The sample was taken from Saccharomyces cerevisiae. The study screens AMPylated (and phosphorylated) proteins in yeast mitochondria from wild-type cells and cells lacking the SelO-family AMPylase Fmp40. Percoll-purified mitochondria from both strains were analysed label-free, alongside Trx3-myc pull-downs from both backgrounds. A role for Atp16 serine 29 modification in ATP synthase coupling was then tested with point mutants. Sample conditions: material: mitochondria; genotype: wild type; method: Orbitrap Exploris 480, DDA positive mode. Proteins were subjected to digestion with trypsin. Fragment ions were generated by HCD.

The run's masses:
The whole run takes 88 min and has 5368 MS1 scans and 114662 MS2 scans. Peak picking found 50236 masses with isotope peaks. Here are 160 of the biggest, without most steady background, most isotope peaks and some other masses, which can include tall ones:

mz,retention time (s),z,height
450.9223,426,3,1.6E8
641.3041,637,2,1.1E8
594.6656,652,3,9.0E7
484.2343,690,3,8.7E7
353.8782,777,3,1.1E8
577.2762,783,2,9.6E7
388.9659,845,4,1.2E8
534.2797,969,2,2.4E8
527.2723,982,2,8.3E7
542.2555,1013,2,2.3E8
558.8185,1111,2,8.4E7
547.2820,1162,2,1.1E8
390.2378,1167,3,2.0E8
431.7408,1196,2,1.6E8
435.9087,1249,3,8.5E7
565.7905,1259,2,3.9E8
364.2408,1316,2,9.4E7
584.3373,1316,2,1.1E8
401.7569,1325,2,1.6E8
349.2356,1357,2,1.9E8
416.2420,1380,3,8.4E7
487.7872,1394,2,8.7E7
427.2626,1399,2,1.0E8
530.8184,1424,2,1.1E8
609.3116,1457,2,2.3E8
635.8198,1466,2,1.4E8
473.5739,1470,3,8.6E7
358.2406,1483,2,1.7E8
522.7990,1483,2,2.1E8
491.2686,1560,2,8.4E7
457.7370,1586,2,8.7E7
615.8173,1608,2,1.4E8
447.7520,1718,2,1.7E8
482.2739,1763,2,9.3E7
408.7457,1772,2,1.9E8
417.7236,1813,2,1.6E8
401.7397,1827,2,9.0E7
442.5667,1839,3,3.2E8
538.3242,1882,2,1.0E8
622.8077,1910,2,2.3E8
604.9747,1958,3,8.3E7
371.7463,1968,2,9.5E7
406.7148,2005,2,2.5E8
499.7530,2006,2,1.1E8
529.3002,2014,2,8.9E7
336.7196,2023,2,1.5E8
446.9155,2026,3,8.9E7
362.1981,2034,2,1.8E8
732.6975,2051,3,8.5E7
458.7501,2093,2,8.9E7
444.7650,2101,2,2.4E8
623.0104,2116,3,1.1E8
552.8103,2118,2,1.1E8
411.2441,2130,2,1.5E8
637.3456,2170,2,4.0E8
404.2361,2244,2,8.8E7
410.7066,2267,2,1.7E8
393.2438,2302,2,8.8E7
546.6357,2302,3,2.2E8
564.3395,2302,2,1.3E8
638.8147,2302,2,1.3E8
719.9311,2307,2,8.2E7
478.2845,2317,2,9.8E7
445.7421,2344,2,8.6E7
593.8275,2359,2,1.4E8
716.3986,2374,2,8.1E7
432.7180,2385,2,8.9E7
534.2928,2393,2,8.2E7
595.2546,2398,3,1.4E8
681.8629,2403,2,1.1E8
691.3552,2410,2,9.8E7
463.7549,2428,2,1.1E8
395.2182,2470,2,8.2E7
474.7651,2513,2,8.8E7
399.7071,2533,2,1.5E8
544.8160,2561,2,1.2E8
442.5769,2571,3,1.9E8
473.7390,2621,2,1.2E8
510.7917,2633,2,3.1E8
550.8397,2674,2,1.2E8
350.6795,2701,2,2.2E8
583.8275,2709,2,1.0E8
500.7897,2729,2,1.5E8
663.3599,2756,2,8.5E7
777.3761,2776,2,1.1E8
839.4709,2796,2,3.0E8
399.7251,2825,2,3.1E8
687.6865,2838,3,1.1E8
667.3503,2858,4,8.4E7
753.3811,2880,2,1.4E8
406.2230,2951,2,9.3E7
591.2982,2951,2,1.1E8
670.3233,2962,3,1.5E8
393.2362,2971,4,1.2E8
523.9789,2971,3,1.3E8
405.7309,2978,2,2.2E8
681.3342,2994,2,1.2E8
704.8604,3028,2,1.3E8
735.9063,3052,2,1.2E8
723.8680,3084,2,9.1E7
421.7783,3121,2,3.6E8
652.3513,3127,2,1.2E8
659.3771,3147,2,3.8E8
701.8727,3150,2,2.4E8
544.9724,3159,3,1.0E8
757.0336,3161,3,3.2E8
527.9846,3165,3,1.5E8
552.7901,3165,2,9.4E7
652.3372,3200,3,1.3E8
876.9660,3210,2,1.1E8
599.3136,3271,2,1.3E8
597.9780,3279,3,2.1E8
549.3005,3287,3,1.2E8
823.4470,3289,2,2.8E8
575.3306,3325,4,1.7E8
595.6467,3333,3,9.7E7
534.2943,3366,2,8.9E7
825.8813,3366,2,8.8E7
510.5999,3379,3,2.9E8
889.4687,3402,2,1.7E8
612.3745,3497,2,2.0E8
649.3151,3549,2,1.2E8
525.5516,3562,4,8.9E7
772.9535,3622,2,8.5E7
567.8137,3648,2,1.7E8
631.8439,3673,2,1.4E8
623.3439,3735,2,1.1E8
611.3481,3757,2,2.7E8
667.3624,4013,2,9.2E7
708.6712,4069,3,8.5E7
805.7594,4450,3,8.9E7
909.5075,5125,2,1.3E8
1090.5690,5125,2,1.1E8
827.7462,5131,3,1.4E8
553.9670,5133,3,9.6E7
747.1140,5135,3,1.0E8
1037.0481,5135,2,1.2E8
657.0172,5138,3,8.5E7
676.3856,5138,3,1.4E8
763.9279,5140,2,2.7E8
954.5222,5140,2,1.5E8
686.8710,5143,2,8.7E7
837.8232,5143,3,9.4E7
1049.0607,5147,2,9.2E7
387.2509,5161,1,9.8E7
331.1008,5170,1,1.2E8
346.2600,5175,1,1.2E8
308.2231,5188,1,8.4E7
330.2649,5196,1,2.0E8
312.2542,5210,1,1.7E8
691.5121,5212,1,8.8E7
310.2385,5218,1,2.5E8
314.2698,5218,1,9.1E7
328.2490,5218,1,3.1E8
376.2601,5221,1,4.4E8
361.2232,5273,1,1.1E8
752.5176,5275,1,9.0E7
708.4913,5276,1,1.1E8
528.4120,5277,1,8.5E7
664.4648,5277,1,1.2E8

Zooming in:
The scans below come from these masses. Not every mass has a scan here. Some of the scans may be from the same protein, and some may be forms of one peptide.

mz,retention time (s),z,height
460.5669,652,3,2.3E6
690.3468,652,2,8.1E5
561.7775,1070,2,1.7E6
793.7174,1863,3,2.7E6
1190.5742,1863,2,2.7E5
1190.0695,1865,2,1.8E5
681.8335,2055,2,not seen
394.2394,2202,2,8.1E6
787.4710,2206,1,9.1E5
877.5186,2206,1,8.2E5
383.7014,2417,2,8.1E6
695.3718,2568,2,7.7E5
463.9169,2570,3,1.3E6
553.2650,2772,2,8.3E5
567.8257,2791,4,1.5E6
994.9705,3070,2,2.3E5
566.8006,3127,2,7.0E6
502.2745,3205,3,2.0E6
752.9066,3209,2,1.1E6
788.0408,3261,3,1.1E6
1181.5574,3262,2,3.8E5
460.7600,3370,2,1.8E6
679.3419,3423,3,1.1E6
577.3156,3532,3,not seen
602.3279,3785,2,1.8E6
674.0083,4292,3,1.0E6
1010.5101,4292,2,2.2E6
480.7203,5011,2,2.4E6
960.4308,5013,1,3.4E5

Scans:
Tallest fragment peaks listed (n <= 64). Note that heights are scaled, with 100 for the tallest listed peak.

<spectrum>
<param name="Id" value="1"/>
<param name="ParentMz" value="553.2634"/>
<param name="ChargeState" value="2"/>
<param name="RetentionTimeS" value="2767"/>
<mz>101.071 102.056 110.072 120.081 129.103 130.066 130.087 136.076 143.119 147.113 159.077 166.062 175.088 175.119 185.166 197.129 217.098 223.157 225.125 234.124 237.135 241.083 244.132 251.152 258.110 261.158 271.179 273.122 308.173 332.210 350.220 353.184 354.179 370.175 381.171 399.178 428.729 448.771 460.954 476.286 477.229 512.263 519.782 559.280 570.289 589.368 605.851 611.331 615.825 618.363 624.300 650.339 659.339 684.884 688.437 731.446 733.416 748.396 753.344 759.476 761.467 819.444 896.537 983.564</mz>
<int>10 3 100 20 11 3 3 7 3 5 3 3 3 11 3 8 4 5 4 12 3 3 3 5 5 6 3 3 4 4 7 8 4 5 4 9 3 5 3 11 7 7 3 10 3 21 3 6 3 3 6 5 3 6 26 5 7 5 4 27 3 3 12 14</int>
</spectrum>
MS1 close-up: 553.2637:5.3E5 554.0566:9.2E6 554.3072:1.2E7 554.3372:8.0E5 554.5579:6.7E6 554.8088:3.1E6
Top candidate: (pyro)-QLQEFSENK, probability 0.90
Protein: Succinate dehydrogenase assembly factor 2, mitochondrial (SDH5, Q08230)
Identified fragments: 147.113 -> y1 | 261.158 -> y2 | 477.229 -> y4 | 624.300 -> y5 | 753.344 -> y6 | 225.125 -> b2 | 353.184 -> b3 | 129.103 -> y1-H2O | 130.087 -> y1-NH3 | 244.132 -> y2-NH3 | 197.129 -> a2 | 101.071 -> immonium Q | 102.056 -> immonium E | 120.081 -> immonium F
Another precursor seems to contribute: NFHLVHPSANISHAVLSTIR [z=4] - 175.119 -> y1 | 399.178 -> b3 | 476.286 -> y4 | 512.263 -> b4 | 589.368 -> y5 | 611.331 -> b5 | 688.437 -> y6 | 748.396 -> b6 | 759.476 -> y7 | 896.537 -> y8 | 983.564 -> y9

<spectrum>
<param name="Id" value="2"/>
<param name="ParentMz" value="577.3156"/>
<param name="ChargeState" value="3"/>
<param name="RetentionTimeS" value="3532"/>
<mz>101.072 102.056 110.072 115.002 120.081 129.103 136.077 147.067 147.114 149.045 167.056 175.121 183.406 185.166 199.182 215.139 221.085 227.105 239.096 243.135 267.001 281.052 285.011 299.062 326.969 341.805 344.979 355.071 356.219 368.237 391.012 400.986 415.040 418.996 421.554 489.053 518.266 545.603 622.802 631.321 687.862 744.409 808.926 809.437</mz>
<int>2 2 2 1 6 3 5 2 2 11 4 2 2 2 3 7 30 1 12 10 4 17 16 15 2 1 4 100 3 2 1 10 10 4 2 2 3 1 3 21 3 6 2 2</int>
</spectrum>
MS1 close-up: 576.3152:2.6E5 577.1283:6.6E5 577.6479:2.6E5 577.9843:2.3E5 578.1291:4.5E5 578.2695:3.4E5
Top candidate: LELIPENFIGEGSRR, probability 0.99
Protein: Large ribosomal subunit protein mL50 (MRPL13, Q02204)
Identified fragments: 175.121 -> y1 | 518.266 -> y9++ | 631.321 -> y11++ | 687.862 -> y12++ | 744.409 -> y13++ | 808.926 -> y14++ | 243.135 -> b2 | 356.219 -> b3 | 809.437 -> b7 | 622.802 -> y11-NH3++ | 215.139 -> a2 | 102.056 -> immonium E | 120.081 -> immonium F

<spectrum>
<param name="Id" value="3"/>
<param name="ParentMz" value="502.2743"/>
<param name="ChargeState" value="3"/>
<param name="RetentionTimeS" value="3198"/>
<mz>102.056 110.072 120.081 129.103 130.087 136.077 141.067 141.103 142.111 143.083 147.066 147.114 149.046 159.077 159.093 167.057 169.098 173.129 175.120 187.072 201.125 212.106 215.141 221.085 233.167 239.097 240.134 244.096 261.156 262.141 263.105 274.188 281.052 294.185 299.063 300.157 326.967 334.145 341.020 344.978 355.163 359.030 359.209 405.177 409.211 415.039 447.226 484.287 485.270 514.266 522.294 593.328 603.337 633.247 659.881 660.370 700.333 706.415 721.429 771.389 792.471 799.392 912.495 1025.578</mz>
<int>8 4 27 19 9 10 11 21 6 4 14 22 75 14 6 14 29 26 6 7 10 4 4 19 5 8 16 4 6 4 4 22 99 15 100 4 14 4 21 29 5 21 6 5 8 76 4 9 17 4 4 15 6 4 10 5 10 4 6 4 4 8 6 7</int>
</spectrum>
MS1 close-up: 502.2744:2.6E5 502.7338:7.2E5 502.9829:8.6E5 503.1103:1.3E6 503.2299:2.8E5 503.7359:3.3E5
Top candidate: GEIERDVIALDFK, probability 0.99
Protein: Protein FMP52, mitochondrial (FMP52, P40008)
Identified fragments: 147.114 -> y1 | 294.185 -> y2 | 409.211 -> y3 | 522.294 -> y4 | 593.328 -> y5 | 706.415 -> y6 | 603.337 -> y10++ | 659.881 -> y11++ | 187.072 -> b2 | 300.157 -> b3 | 700.333 -> b6 | 799.392 -> b7 | 912.495 -> b8 | 129.103 -> y1-H2O | 130.087 -> y1-NH3 | 159.077 -> a2 | 102.056 -> immonium E | 120.081 -> immonium F

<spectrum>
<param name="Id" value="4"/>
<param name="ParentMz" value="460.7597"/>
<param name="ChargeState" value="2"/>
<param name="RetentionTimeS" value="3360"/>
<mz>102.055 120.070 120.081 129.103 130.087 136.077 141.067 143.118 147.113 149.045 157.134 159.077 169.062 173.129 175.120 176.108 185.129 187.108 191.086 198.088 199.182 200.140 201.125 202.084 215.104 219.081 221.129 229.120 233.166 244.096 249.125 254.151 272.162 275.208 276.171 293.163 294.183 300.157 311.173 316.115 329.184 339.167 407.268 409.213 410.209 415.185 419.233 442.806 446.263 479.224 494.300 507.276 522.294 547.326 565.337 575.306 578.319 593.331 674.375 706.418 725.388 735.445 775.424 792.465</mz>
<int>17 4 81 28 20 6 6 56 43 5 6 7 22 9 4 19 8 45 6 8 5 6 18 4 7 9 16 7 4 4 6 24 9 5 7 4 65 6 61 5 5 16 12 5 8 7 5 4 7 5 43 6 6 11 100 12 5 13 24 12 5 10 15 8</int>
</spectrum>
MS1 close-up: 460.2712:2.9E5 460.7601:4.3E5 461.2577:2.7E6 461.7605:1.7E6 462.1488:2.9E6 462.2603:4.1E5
Against scan 3, the neutral mass is about 584.30 Da lighter. The peaks in common include that scan's y1, y2, y3, y4, y5 and y6.
Top candidate: DVIALDFK, probability 0.99
Protein: Protein FMP52, mitochondrial (FMP52, P40008)
Identified fragments: 147.113 -> y1 | 294.183 -> y2 | 409.213 -> y3 | 522.294 -> y4 | 593.331 -> y5 | 706.418 -> y6 | 215.104 -> b2 | 129.103 -> y1-H2O | 130.087 -> y1-NH3 | 276.171 -> y2-H2O | 494.300 -> b5-H2O | 187.108 -> a2 | 300.157 -> internal ALD | 120.081 -> immonium F
Another precursor seems to contribute: EGGIASLFK [z=2] - 244.096 -> b3 | 407.268 -> y3 | 565.337 -> y5 | 735.445 -> y7 | 792.465 -> y8

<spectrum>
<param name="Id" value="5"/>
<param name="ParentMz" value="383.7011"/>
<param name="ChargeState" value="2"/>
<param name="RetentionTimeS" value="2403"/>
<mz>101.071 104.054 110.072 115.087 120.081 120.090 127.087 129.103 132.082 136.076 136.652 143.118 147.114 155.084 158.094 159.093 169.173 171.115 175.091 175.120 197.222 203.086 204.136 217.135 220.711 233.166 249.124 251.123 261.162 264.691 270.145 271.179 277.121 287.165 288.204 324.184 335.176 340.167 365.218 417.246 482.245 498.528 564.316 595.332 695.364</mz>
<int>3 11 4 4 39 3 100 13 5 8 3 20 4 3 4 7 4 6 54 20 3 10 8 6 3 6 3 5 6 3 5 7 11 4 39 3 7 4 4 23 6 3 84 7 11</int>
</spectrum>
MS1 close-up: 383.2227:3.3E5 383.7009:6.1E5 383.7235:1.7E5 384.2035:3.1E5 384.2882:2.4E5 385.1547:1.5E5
Top candidate: unknown

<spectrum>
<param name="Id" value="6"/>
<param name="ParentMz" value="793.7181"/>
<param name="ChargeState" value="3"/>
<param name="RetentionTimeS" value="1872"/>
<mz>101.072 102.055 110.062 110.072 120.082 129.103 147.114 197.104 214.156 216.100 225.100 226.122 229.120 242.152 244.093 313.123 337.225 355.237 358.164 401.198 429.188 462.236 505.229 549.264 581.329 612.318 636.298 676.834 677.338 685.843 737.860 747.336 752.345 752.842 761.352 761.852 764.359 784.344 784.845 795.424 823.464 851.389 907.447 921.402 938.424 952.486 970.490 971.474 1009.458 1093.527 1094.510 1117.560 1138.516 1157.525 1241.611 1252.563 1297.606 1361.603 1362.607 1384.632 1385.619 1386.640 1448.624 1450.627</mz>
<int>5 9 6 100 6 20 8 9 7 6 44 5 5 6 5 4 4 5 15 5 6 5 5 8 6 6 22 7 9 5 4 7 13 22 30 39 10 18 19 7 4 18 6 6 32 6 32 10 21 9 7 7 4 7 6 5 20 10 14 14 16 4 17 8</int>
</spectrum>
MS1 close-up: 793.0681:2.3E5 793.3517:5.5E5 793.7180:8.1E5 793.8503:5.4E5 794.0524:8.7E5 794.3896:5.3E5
Top candidate: QLIKDIEEGTNEASSQSSSNNK, probability 0.99
Protein: Large ribosomal subunit protein mL50 (MRPL13, Q02204)
Identified fragments: 147.114 -> y1 | 462.236 -> y4 | 549.264 -> y5 | 636.298 -> y6 | 764.359 -> y7 | 851.389 -> y8 | 938.424 -> y9 | 1009.458 -> y10 | 505.229 -> y10++ | 1138.516 -> y11 | 1252.563 -> y12 | 242.152 -> b2 | 355.237 -> b3 | 685.843 -> b12++ | 129.103 -> y1-H2O | 747.336 -> y7-NH3 | 921.402 -> y9-NH3 | 337.225 -> b3-H2O | 581.329 -> b5-NH3 | 823.464 -> b7-NH3 | 952.486 -> b8-NH3 | 612.318 -> b11-H2O++ | 676.834 -> b12-H2O++ | 677.338 -> b12-NH3++ | 907.447 -> b17-NH3++ | 101.072 -> a1 | 214.156 -> a2 | 358.164 -> internal DIE | 102.055 -> immonium E

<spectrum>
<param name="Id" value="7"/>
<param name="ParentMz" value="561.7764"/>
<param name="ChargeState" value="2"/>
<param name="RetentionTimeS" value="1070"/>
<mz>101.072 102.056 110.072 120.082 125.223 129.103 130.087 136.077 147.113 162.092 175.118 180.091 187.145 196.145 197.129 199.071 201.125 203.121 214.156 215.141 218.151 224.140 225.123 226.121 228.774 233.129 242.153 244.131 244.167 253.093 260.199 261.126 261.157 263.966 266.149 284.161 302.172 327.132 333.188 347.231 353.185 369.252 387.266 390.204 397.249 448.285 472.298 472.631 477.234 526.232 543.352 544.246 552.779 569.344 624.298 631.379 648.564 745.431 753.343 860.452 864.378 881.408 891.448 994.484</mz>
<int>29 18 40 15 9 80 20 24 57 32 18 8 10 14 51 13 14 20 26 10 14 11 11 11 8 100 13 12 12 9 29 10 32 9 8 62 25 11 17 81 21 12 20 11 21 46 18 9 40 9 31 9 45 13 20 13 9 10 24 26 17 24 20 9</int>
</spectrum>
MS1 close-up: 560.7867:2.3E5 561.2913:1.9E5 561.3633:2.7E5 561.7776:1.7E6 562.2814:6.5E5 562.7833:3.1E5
Against scan 1, this peptide measures about 17.03 Da heavier. Shared peaks include that scan's y1, y2, y4, y5 and y6. Moved by the same mass: that scan's b2 to 242.153.
Top candidate: QLQEFSENK, probability 0.99
Protein: Succinate dehydrogenase assembly factor 2, mitochondrial (SDH5, Q08230)
Identified fragments: 147.113 -> y1 | 261.157 -> y2 | 390.204 -> y3 | 477.234 -> y4 | 624.298 -> y5 | 753.343 -> y6 | 881.408 -> y7 | 994.484 -> y8 | 242.153 -> b2 | 129.103 -> y1-H2O | 130.087 -> y1-NH3 | 244.131 -> y2-NH3 | 864.378 -> y7-NH3 | 224.140 -> b2-H2O | 225.123 -> b2-NH3 | 353.185 -> b3-NH3 | 101.072 -> a1 | 214.156 -> a2 | 552.779 -> p-H2O++ | 102.056 -> immonium E | 120.082 -> immonium F

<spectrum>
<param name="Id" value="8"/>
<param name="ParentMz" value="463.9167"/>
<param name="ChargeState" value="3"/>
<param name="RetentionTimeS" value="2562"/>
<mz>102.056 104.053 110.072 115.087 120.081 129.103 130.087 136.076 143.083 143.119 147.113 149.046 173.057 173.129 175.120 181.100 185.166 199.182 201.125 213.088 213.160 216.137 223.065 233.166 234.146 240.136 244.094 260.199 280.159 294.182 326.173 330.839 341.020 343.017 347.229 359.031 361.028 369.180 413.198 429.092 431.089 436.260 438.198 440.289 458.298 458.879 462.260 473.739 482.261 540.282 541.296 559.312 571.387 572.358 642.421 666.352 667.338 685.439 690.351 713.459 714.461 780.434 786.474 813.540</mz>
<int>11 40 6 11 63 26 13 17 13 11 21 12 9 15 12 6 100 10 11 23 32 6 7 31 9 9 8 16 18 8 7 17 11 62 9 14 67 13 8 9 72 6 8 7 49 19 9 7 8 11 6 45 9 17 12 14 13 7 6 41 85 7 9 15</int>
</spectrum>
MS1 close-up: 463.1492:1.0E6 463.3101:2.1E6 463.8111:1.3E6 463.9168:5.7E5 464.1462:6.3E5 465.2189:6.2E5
Top candidate: EKEILSMPDLSK, probability 0.99
Protein: Succinate dehydrogenase assembly factor 2, mitochondrial (SDH5, Q08230)
Identified fragments: 147.113 -> y1 | 234.146 -> y2 | 347.229 -> y3 | 462.260 -> y4 | 559.312 -> y5 | 280.159 -> y5++ | 690.351 -> y6 | 129.103 -> y1-H2O | 130.087 -> y1-NH3 | 216.137 -> y2-H2O | 541.296 -> y5-H2O | 240.136 -> b2-H2O | 369.180 -> b3-H2O | 482.261 -> b4-H2O | 102.056 -> a1 | 104.053 -> immonium M

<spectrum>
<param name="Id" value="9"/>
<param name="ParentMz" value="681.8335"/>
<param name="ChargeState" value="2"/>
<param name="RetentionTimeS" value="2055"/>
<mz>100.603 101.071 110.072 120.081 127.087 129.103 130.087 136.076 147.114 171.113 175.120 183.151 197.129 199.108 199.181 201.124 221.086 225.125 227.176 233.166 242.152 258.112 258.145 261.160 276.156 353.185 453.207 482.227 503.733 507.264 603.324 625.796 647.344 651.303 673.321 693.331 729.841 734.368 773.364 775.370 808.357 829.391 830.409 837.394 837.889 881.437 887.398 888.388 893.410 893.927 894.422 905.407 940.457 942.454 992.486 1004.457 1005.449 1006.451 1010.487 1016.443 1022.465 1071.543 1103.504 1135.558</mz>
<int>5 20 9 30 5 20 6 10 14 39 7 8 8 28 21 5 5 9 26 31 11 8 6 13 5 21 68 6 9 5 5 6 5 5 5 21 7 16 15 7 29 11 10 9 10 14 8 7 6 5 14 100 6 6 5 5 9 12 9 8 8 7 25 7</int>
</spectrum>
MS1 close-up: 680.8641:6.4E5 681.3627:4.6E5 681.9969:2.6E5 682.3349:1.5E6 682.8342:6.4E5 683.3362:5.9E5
Against scan 1, this peptide measures about 257.14 Da heavier. Shared peaks include scan 1's b2, b3 and y1. Shifted by that mass: scan 1's y4 to 734.368 (y6 here), y5 to 881.437 (y7 here), y6 to 1010.487 (y8 here).
Top candidate: (pyro)-QLQEFSENKEK, probability 0.99
Protein: Succinate dehydrogenase assembly factor 2, mitochondrial (SDH5, Q08230)
Identified fragments: 147.114 -> y1 | 276.156 -> y2 | 647.344 -> y5 | 734.368 -> y6 | 881.437 -> y7 | 1010.487 -> y8 | 225.125 -> b2 | 353.185 -> b3 | 482.227 -> b4 | 129.103 -> y1-H2O | 130.087 -> y1-NH3 | 258.145 -> y2-H2O | 992.486 -> y8-H2O | 197.129 -> a2 | 673.321 -> p-NH3++ | 101.071 -> immonium Q | 120.081 -> immonium F

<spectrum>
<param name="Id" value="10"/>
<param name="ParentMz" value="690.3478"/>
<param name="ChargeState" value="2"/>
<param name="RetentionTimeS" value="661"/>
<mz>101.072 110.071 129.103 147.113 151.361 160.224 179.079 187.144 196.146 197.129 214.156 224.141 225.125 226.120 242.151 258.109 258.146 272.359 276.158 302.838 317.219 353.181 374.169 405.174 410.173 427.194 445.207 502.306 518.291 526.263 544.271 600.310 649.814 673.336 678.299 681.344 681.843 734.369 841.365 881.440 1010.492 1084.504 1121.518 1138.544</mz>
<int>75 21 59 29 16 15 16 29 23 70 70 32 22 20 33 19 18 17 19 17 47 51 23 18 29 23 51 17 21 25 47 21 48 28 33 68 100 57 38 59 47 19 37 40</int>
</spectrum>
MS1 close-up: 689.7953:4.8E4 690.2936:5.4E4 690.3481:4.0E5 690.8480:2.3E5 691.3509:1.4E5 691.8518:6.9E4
Relative to scan 9, the neutral mass is about 17.03 Da heavier. Shared peaks include scan 9's y1, y2, y6, y7 and y8. Moved by the same mass: that scan's b2 to 242.151.
Top candidate: QLQEFSENKEK, probability 0.99
Protein: Succinate dehydrogenase assembly factor 2, mitochondrial (SDH5, Q08230)
Identified fragments: 147.113 -> y1 | 276.158 -> y2 | 518.291 -> y4 | 734.369 -> y6 | 881.440 -> y7 | 1010.492 -> y8 | 1138.544 -> y9 | 242.151 -> b2 | 129.103 -> y1-H2O | 258.146 -> y2-H2O | 1121.518 -> y9-NH3 | 224.141 -> b2-H2O | 225.125 -> b2-NH3 | 353.181 -> b3-NH3 | 101.072 -> a1 | 214.156 -> a2 | 681.344 -> p-H2O++ | 681.843 -> p-NH3++ | 258.109 -> internal QE

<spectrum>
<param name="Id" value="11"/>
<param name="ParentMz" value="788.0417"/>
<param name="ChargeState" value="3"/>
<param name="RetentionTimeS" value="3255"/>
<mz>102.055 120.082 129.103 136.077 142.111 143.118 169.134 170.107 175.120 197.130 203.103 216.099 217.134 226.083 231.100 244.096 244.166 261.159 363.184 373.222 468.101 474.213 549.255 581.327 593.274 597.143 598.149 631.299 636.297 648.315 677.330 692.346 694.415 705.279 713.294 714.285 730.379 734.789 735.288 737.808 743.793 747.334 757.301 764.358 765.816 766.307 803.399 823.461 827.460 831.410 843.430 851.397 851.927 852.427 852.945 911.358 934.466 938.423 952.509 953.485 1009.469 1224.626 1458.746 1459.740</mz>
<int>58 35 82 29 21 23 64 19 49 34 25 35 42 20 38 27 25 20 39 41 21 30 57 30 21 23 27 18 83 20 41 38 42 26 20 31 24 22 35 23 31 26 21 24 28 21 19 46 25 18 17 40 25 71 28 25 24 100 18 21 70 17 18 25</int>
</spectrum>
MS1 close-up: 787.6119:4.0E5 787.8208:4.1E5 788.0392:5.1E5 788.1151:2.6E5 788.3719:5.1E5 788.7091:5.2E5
Against scan 6, the neutral mass is about 17.03 Da lighter. Recurring here: that scan's y5, y6, y7, y8, y9 and y10. Shifted by that mass, divided by the ion's charge: scan 6's b12++ to 677.330.
Top candidate: (pyro)-QLIKDIEEGTNEASSQSSSNNK, probability 0.99
Protein: Large ribosomal subunit protein mL50 (MRPL13, Q02204)
Identified fragments: 261.159 -> y2 | 549.255 -> y5 | 636.297 -> y6 | 764.358 -> y7 | 851.397 -> y8 | 938.423 -> y9 | 1009.469 -> y10 | 581.327 -> b5 | 694.415 -> b6 | 823.461 -> b7 | 952.509 -> b8 | 1224.626 -> b11 | 677.330 -> b12++ | 129.103 -> y1-H2O | 747.334 -> y7-NH3 | 197.130 -> a2 | 102.055 -> immonium E

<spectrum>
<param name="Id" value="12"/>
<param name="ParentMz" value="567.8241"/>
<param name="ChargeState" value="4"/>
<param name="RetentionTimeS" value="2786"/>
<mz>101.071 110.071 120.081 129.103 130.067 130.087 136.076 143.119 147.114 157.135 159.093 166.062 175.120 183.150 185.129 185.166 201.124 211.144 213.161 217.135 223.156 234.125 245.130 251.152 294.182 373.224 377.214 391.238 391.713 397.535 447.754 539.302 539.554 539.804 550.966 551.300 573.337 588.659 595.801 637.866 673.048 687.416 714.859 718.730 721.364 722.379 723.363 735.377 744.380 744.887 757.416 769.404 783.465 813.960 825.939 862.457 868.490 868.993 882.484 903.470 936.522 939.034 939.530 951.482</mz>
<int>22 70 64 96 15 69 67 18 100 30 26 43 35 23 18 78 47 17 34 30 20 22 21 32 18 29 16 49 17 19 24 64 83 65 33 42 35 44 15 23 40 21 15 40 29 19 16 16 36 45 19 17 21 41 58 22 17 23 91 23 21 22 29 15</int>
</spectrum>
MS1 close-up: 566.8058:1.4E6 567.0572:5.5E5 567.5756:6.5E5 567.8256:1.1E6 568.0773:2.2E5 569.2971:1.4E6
Top candidate: IHNRPYLVTEGDRVILPFK with an M+1 precursor, probability 0.98
Protein: Large ribosomal subunit protein bL21m (MRPL49, P40858)
Identified fragments: 147.114 -> y1 | 294.182 -> y2 | 391.238 -> y3 | 637.866 -> y11++ | 673.048 -> y17+++ | 718.730 -> y18+++ | 251.152 -> b2 | 447.754 -> b7++ | 825.939 -> b14++ | 550.966 -> b14+++ | 882.484 -> b15++ | 588.659 -> b15+++ | 939.034 -> b16++ | 129.103 -> y1-H2O | 130.087 -> y1-NH3 | 373.224 -> y3-H2O | 539.302 -> b9-NH3++ | 223.156 -> a2 | 183.150 -> internal LP-CO | 185.166 -> internal LV-CO | 201.124 -> internal VT | 211.144 -> internal LP | 213.161 -> internal LV | 217.135 -> internal PF-CO | 245.130 -> internal PF | 110.071 -> immonium H | 120.081 -> immonium F | 136.076 -> immonium Y | 539.804 -> b9-NH3++ M+1 | 551.300 -> b14+++ M+1 | 939.530 -> b16++ M+1

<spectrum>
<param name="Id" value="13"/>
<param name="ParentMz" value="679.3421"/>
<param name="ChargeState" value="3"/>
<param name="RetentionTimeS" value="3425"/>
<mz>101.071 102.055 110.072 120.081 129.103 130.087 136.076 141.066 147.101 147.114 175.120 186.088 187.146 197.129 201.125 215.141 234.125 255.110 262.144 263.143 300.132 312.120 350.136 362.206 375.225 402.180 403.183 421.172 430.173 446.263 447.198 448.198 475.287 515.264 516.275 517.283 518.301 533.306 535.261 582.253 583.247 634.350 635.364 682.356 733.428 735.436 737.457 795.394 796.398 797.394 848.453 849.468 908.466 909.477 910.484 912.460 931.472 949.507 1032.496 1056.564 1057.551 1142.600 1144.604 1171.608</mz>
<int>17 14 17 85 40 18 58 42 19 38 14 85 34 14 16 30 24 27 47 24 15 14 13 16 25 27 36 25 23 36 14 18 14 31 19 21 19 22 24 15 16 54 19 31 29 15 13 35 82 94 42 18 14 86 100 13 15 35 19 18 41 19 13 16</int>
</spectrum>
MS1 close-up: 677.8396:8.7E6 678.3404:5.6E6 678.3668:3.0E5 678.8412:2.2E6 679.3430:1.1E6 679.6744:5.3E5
Top candidate: QAEVGDILNM(ox)TDVTTLGSR, probability 0.90
Protein: Large ribosomal subunit protein bL21m (MRPL49, P40858)
Identified fragments: 175.120 -> y1 | 533.306 -> y5 | 634.350 -> y6 | 733.428 -> y7 | 848.453 -> y8 | 949.507 -> y9 | 516.275 -> y5-NH3 | 931.472 -> y9-H2O | 796.398 -> y15-NH3++ | 312.120 -> b3-NH3 | 582.253 -> b6-H2O | 583.247 -> b6-NH3 | 101.071 -> a1 | 102.055 -> immonium E
Another precursor seems to contribute: GGANFLDYAAIDK [z=2] - 147.114 -> y1 | 186.088 -> b3 | 300.132 -> b4 | 375.225 -> y3 | 446.263 -> y4 | 447.198 -> b5 | 795.394 -> y7

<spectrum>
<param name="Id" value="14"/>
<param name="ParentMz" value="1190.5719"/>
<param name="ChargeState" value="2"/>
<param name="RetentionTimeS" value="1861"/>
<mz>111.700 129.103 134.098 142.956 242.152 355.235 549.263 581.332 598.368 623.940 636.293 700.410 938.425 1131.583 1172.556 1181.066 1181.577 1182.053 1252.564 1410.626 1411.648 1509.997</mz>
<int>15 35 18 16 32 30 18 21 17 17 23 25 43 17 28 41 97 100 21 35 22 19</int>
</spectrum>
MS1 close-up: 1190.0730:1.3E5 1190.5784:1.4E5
Top candidate: QLIKDIEEGTNEASSQSSSNNK with an M+1 precursor, probability 0.90
Protein: Large ribosomal subunit protein mL50 (MRPL13, Q02204)
Identified fragments: 549.263 -> y5 | 636.293 -> y6 | 938.425 -> y9 | 1252.564 -> y12 | 1410.626 -> y14 | 242.152 -> b2 | 355.235 -> b3 | 598.368 -> b5 | 129.103 -> y1-H2O | 581.332 -> b5-NH3 | 1181.066 -> p-H2O++ | 1181.577 -> p-NH3++

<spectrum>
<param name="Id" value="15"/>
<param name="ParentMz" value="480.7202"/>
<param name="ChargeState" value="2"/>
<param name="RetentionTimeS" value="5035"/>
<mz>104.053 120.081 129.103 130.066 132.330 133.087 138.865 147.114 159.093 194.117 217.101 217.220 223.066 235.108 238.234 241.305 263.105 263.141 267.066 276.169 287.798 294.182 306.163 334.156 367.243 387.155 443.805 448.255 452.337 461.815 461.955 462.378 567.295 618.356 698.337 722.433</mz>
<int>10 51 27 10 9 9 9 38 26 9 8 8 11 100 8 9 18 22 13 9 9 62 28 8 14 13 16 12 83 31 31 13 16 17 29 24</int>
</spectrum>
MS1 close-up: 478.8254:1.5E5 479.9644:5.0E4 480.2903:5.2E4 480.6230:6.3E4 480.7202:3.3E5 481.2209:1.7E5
Top candidate: DFMSWFK, probability 0.95
Protein: Large ribosomal subunit protein mL50 (MRPL13, Q02204)
Identified fragments: 147.114 -> y1 | 294.182 -> y2 | 567.295 -> y4 | 698.337 -> y5 | 263.105 -> b2 | 129.103 -> y1-H2O | 276.169 -> y2-H2O | 235.108 -> a2 | 306.163 -> internal WF-CO | 334.156 -> internal WF | 104.053 -> immonium M | 120.081 -> immonium F | 159.093 -> immonium W

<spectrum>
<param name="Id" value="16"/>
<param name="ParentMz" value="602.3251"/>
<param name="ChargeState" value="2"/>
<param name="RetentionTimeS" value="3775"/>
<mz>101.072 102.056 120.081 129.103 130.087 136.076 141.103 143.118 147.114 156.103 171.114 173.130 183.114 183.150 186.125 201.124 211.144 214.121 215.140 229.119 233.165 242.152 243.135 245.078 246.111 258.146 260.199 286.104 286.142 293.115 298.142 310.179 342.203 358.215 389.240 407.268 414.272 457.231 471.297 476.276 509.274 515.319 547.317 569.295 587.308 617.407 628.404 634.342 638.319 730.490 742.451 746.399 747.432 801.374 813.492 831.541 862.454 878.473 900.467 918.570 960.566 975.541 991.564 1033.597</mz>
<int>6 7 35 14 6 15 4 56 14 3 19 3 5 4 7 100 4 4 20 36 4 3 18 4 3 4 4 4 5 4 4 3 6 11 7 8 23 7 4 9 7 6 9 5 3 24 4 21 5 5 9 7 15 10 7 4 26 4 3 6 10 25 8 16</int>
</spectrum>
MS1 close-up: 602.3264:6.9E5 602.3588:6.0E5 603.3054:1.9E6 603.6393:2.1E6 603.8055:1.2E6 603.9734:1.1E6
Top candidate: DILDISASLEK, probability 0.90
Protein: Protein FMP52, mitochondrial (FMP52, P40008)
Identified fragments: 147.114 -> y1 | 389.240 -> y3 | 476.276 -> y4 | 547.317 -> y5 | 634.342 -> y6 | 747.432 -> y7 | 862.454 -> y8 | 975.541 -> y9 | 229.119 -> b2 | 342.203 -> b3 | 457.231 -> b4 | 129.103 -> y1-H2O | 130.087 -> y1-NH3 | 258.146 -> y2-H2O | 201.124 -> a2 | 246.111 -> internal SAS | 102.056 -> immonium E
Another precursor seems to contribute: AVDSTLPIFIK [z=2] - 171.114 -> b2 | 260.199 -> y2 | 286.142 -> b3 | 407.268 -> y3 | 587.308 -> b6 | 617.407 -> y5 | 730.490 -> y6 | 831.541 -> y7 | 918.570 -> y8 | 1033.597 -> y9

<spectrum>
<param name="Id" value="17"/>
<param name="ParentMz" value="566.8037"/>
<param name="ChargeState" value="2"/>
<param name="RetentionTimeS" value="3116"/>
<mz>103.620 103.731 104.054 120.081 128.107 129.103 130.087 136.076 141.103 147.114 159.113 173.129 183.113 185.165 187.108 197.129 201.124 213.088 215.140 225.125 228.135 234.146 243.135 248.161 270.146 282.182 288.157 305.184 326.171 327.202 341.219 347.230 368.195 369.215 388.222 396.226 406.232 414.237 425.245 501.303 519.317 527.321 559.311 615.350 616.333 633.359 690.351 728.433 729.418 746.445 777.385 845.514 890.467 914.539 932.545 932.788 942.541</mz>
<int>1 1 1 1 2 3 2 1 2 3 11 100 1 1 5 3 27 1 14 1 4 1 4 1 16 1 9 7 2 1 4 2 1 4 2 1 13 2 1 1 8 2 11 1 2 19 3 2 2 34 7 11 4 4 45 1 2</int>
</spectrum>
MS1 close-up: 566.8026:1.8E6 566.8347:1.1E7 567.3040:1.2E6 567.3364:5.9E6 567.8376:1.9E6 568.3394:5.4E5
Against scan 8, this peptide measures about 257.14 Da lighter. Shared peaks include scan 8's y1, y2, y3, y5 and y6.
Top candidate: EILSMPDLSK, probability 0.90
Protein: Succinate dehydrogenase assembly factor 2, mitochondrial (SDH5, Q08230)
Identified fragments: 147.114 -> y1 | 234.146 -> y2 | 347.230 -> y3 | 559.311 -> y5 | 690.351 -> y6 | 777.385 -> y7 | 890.467 -> y8 | 243.135 -> b2 | 129.103 -> y1-H2O | 130.087 -> y1-NH3 | 225.125 -> b2-H2O | 425.245 -> b4-H2O | 215.140 -> a2 | 104.054 -> immonium M
Another precursor seems to contribute: SLSVLNLTGTK [z=2] - 201.124 -> b2 | 248.161 -> y2 | 288.157 -> b3 | 305.184 -> y3 | 406.232 -> y4 | 519.317 -> y5 | 633.359 -> y6 | 746.445 -> y7 | 845.514 -> y8 | 932.545 -> y9

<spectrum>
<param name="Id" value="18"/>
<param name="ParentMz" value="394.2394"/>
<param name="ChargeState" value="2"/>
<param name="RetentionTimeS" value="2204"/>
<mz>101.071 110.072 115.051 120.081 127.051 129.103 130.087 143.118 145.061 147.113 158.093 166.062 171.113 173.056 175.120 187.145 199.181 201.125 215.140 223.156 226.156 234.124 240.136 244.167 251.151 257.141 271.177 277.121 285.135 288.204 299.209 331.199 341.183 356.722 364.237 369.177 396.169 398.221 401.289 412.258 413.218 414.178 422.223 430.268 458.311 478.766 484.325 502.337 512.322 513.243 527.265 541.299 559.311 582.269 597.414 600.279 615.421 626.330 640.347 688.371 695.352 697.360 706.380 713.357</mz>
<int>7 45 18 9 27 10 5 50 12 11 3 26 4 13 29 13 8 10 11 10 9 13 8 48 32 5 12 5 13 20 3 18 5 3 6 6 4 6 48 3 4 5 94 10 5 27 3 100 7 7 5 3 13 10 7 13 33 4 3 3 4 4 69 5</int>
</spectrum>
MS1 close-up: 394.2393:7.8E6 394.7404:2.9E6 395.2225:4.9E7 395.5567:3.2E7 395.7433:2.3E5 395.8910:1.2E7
Top candidate: GDLTILR, probability 0.99
Protein: Large ribosomal subunit protein bL21m (MRPL49, P40858)
Identified fragments: 175.120 -> y1 | 288.204 -> y2 | 401.289 -> y3 | 502.337 -> y4 | 615.421 -> y5 | 173.056 -> b2 | 158.093 -> y1-NH3 | 271.177 -> y2-NH3 | 484.325 -> y4-H2O | 597.414 -> y5-H2O | 299.209 -> y5-H2O++ | 356.722 -> y6-H2O++ | 369.177 -> b4-H2O | 145.061 -> a2

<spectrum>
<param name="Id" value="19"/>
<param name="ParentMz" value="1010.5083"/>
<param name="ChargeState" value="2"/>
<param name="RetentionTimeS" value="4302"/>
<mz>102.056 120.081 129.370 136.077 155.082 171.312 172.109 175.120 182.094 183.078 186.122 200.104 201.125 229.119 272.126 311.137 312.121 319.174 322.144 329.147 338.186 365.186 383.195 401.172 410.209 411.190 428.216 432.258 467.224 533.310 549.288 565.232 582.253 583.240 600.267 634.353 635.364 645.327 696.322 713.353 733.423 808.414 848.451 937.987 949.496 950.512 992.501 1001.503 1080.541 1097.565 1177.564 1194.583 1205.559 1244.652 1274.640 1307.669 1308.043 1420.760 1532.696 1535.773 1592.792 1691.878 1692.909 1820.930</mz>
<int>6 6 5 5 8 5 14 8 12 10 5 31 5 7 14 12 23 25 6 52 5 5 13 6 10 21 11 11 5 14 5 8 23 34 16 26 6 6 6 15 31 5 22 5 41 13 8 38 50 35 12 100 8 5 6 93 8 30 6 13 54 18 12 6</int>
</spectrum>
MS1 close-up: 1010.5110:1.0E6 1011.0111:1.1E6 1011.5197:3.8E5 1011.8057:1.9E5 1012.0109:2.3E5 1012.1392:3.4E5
Compared with scan 13, the neutral mass is about 16.00 Da lighter. Shared peaks include scan 13's y1, y5, y6, y7, y8 and y9.
Top candidate: QAEVGDILNMTDVTTLGSR, probability 0.99
Protein: Large ribosomal subunit protein bL21m (MRPL49, P40858)
Identified fragments: 175.120 -> y1 | 319.174 -> y3 | 432.258 -> y4 | 533.310 -> y5 | 634.353 -> y6 | 733.423 -> y7 | 848.451 -> y8 | 949.496 -> y9 | 1080.541 -> y10 | 1194.583 -> y11 | 1307.669 -> y12 | 1420.760 -> y13 | 1535.773 -> y14 | 1592.792 -> y15 | 1691.878 -> y16 | 200.104 -> b2 | 329.147 -> b3 | 428.216 -> b4 | 600.267 -> b6 | 713.353 -> b7 | 1177.564 -> y11-NH3 | 645.327 -> y12-H2O++ | 182.094 -> b2-H2O | 183.078 -> b2-NH3 | 311.137 -> b3-H2O | 312.121 -> b3-NH3 | 410.209 -> b4-H2O | 411.190 -> b4-NH3 | 467.224 -> b5-H2O | 582.253 -> b6-H2O | 583.240 -> b6-NH3 | 696.322 -> b7-NH3 | 172.109 -> a2 | 1001.503 -> p-H2O++ | 201.125 -> internal VT | 229.119 -> internal EV | 272.126 -> internal VGD | 102.056 -> immonium E

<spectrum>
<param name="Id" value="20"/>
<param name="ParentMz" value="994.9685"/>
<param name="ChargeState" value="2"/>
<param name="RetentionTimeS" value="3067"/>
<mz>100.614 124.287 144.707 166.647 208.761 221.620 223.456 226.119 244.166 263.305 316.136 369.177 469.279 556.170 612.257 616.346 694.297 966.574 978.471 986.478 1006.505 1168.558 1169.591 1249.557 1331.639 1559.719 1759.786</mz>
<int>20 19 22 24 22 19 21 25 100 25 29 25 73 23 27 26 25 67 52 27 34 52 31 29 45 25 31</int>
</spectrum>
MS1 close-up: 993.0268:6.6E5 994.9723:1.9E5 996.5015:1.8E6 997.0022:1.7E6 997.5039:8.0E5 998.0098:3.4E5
Top candidate: MPSLNNYYSSQSFPQPK with an M+1 precursor, probability 0.90
Protein: Mitochondrial distribution and morphology protein 34 (MDM34, P53083)
Identified fragments: 244.166 -> y2 | 469.279 -> y4 | 616.346 -> y5 | 1168.558 -> y10 | 1331.639 -> y11 | 1559.719 -> y13 | 316.136 -> b3

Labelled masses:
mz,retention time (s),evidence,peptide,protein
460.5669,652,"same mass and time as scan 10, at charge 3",QLQEFSENKEK,SDH5
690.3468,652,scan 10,QLQEFSENKEK,SDH5
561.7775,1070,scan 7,QLQEFSENK,SDH5
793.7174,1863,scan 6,QLIKDIEEGTNEASSQSSSNNK,MRPL13
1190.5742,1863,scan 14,QLIKDIEEGTNEASSQSSSNNK with an M+1 precursor,MRPL13
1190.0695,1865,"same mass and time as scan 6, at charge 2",QLIKDIEEGTNEASSQSSSNNK,MRPL13
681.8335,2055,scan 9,(pyro)-QLQEFSENKEK,SDH5
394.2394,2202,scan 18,GDLTILR,MRPL49
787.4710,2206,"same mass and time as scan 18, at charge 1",GDLTILR,MRPL49
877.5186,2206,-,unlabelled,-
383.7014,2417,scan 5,unlabelled,-
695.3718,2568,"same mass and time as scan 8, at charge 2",EKEILSMPDLSK,SDH5
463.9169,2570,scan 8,EKEILSMPDLSK,SDH5
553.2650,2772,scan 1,(pyro)-QLQEFSENK,SDH5
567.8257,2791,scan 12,IHNRPYLVTEGDRVILPFK with an M+1 precursor,MRPL49
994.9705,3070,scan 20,MPSLNNYYSSQSFPQPK with an M+1 precursor,MDM34
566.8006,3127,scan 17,EILSMPDLSK,SDH5
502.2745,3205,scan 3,GEIERDVIALDFK,FMP52
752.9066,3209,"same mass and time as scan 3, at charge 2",GEIERDVIALDFK,FMP52
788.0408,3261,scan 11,(pyro)-QLIKDIEEGTNEASSQSSSNNK,MRPL13
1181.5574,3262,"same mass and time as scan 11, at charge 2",(pyro)-QLIKDIEEGTNEASSQSSSNNK,MRPL13
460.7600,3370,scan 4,DVIALDFK,FMP52
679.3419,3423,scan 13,QAEVGDILNM(ox)TDVTTLGSR,MRPL49
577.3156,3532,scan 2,LELIPENFIGEGSRR,MRPL13
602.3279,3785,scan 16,DILDISASLEK,FMP52
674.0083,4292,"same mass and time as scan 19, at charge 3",QAEVGDILNMTDVTTLGSR,MRPL49
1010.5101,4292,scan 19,QAEVGDILNMTDVTTLGSR,MRPL49
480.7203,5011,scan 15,DFMSWFK,MRPL13
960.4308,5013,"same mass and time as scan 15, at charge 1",DFMSWFK,MRPL13

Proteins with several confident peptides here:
- Scans 1, 7, 8, 9, 10 and 17: 4 peptides of Succinate dehydrogenase assembly factor 2, mitochondrial (SDH5, Q08230). These scans cover residues 140-160 of its 162 residues.
- Scans 2, 6, 11, 14 and 15: 3 peptides of Large ribosomal subunit protein mL50 (MRPL13, Q02204). These scans cover residues 38-44, 60-81 and 84-98 of its 264 residues.
- Scans 3, 4 and 16: 3 peptides of Protein FMP52, mitochondrial (FMP52, P40008). These scans cover residues 130-142 and 218-228 of its 231 residues.
- Scans 12, 13, 18 and 19: 3 peptides of Large ribosomal subunit protein bL21m (MRPL49, P40858). These scans cover residues 61-79, 82-100 and 148-154 of its 161 residues.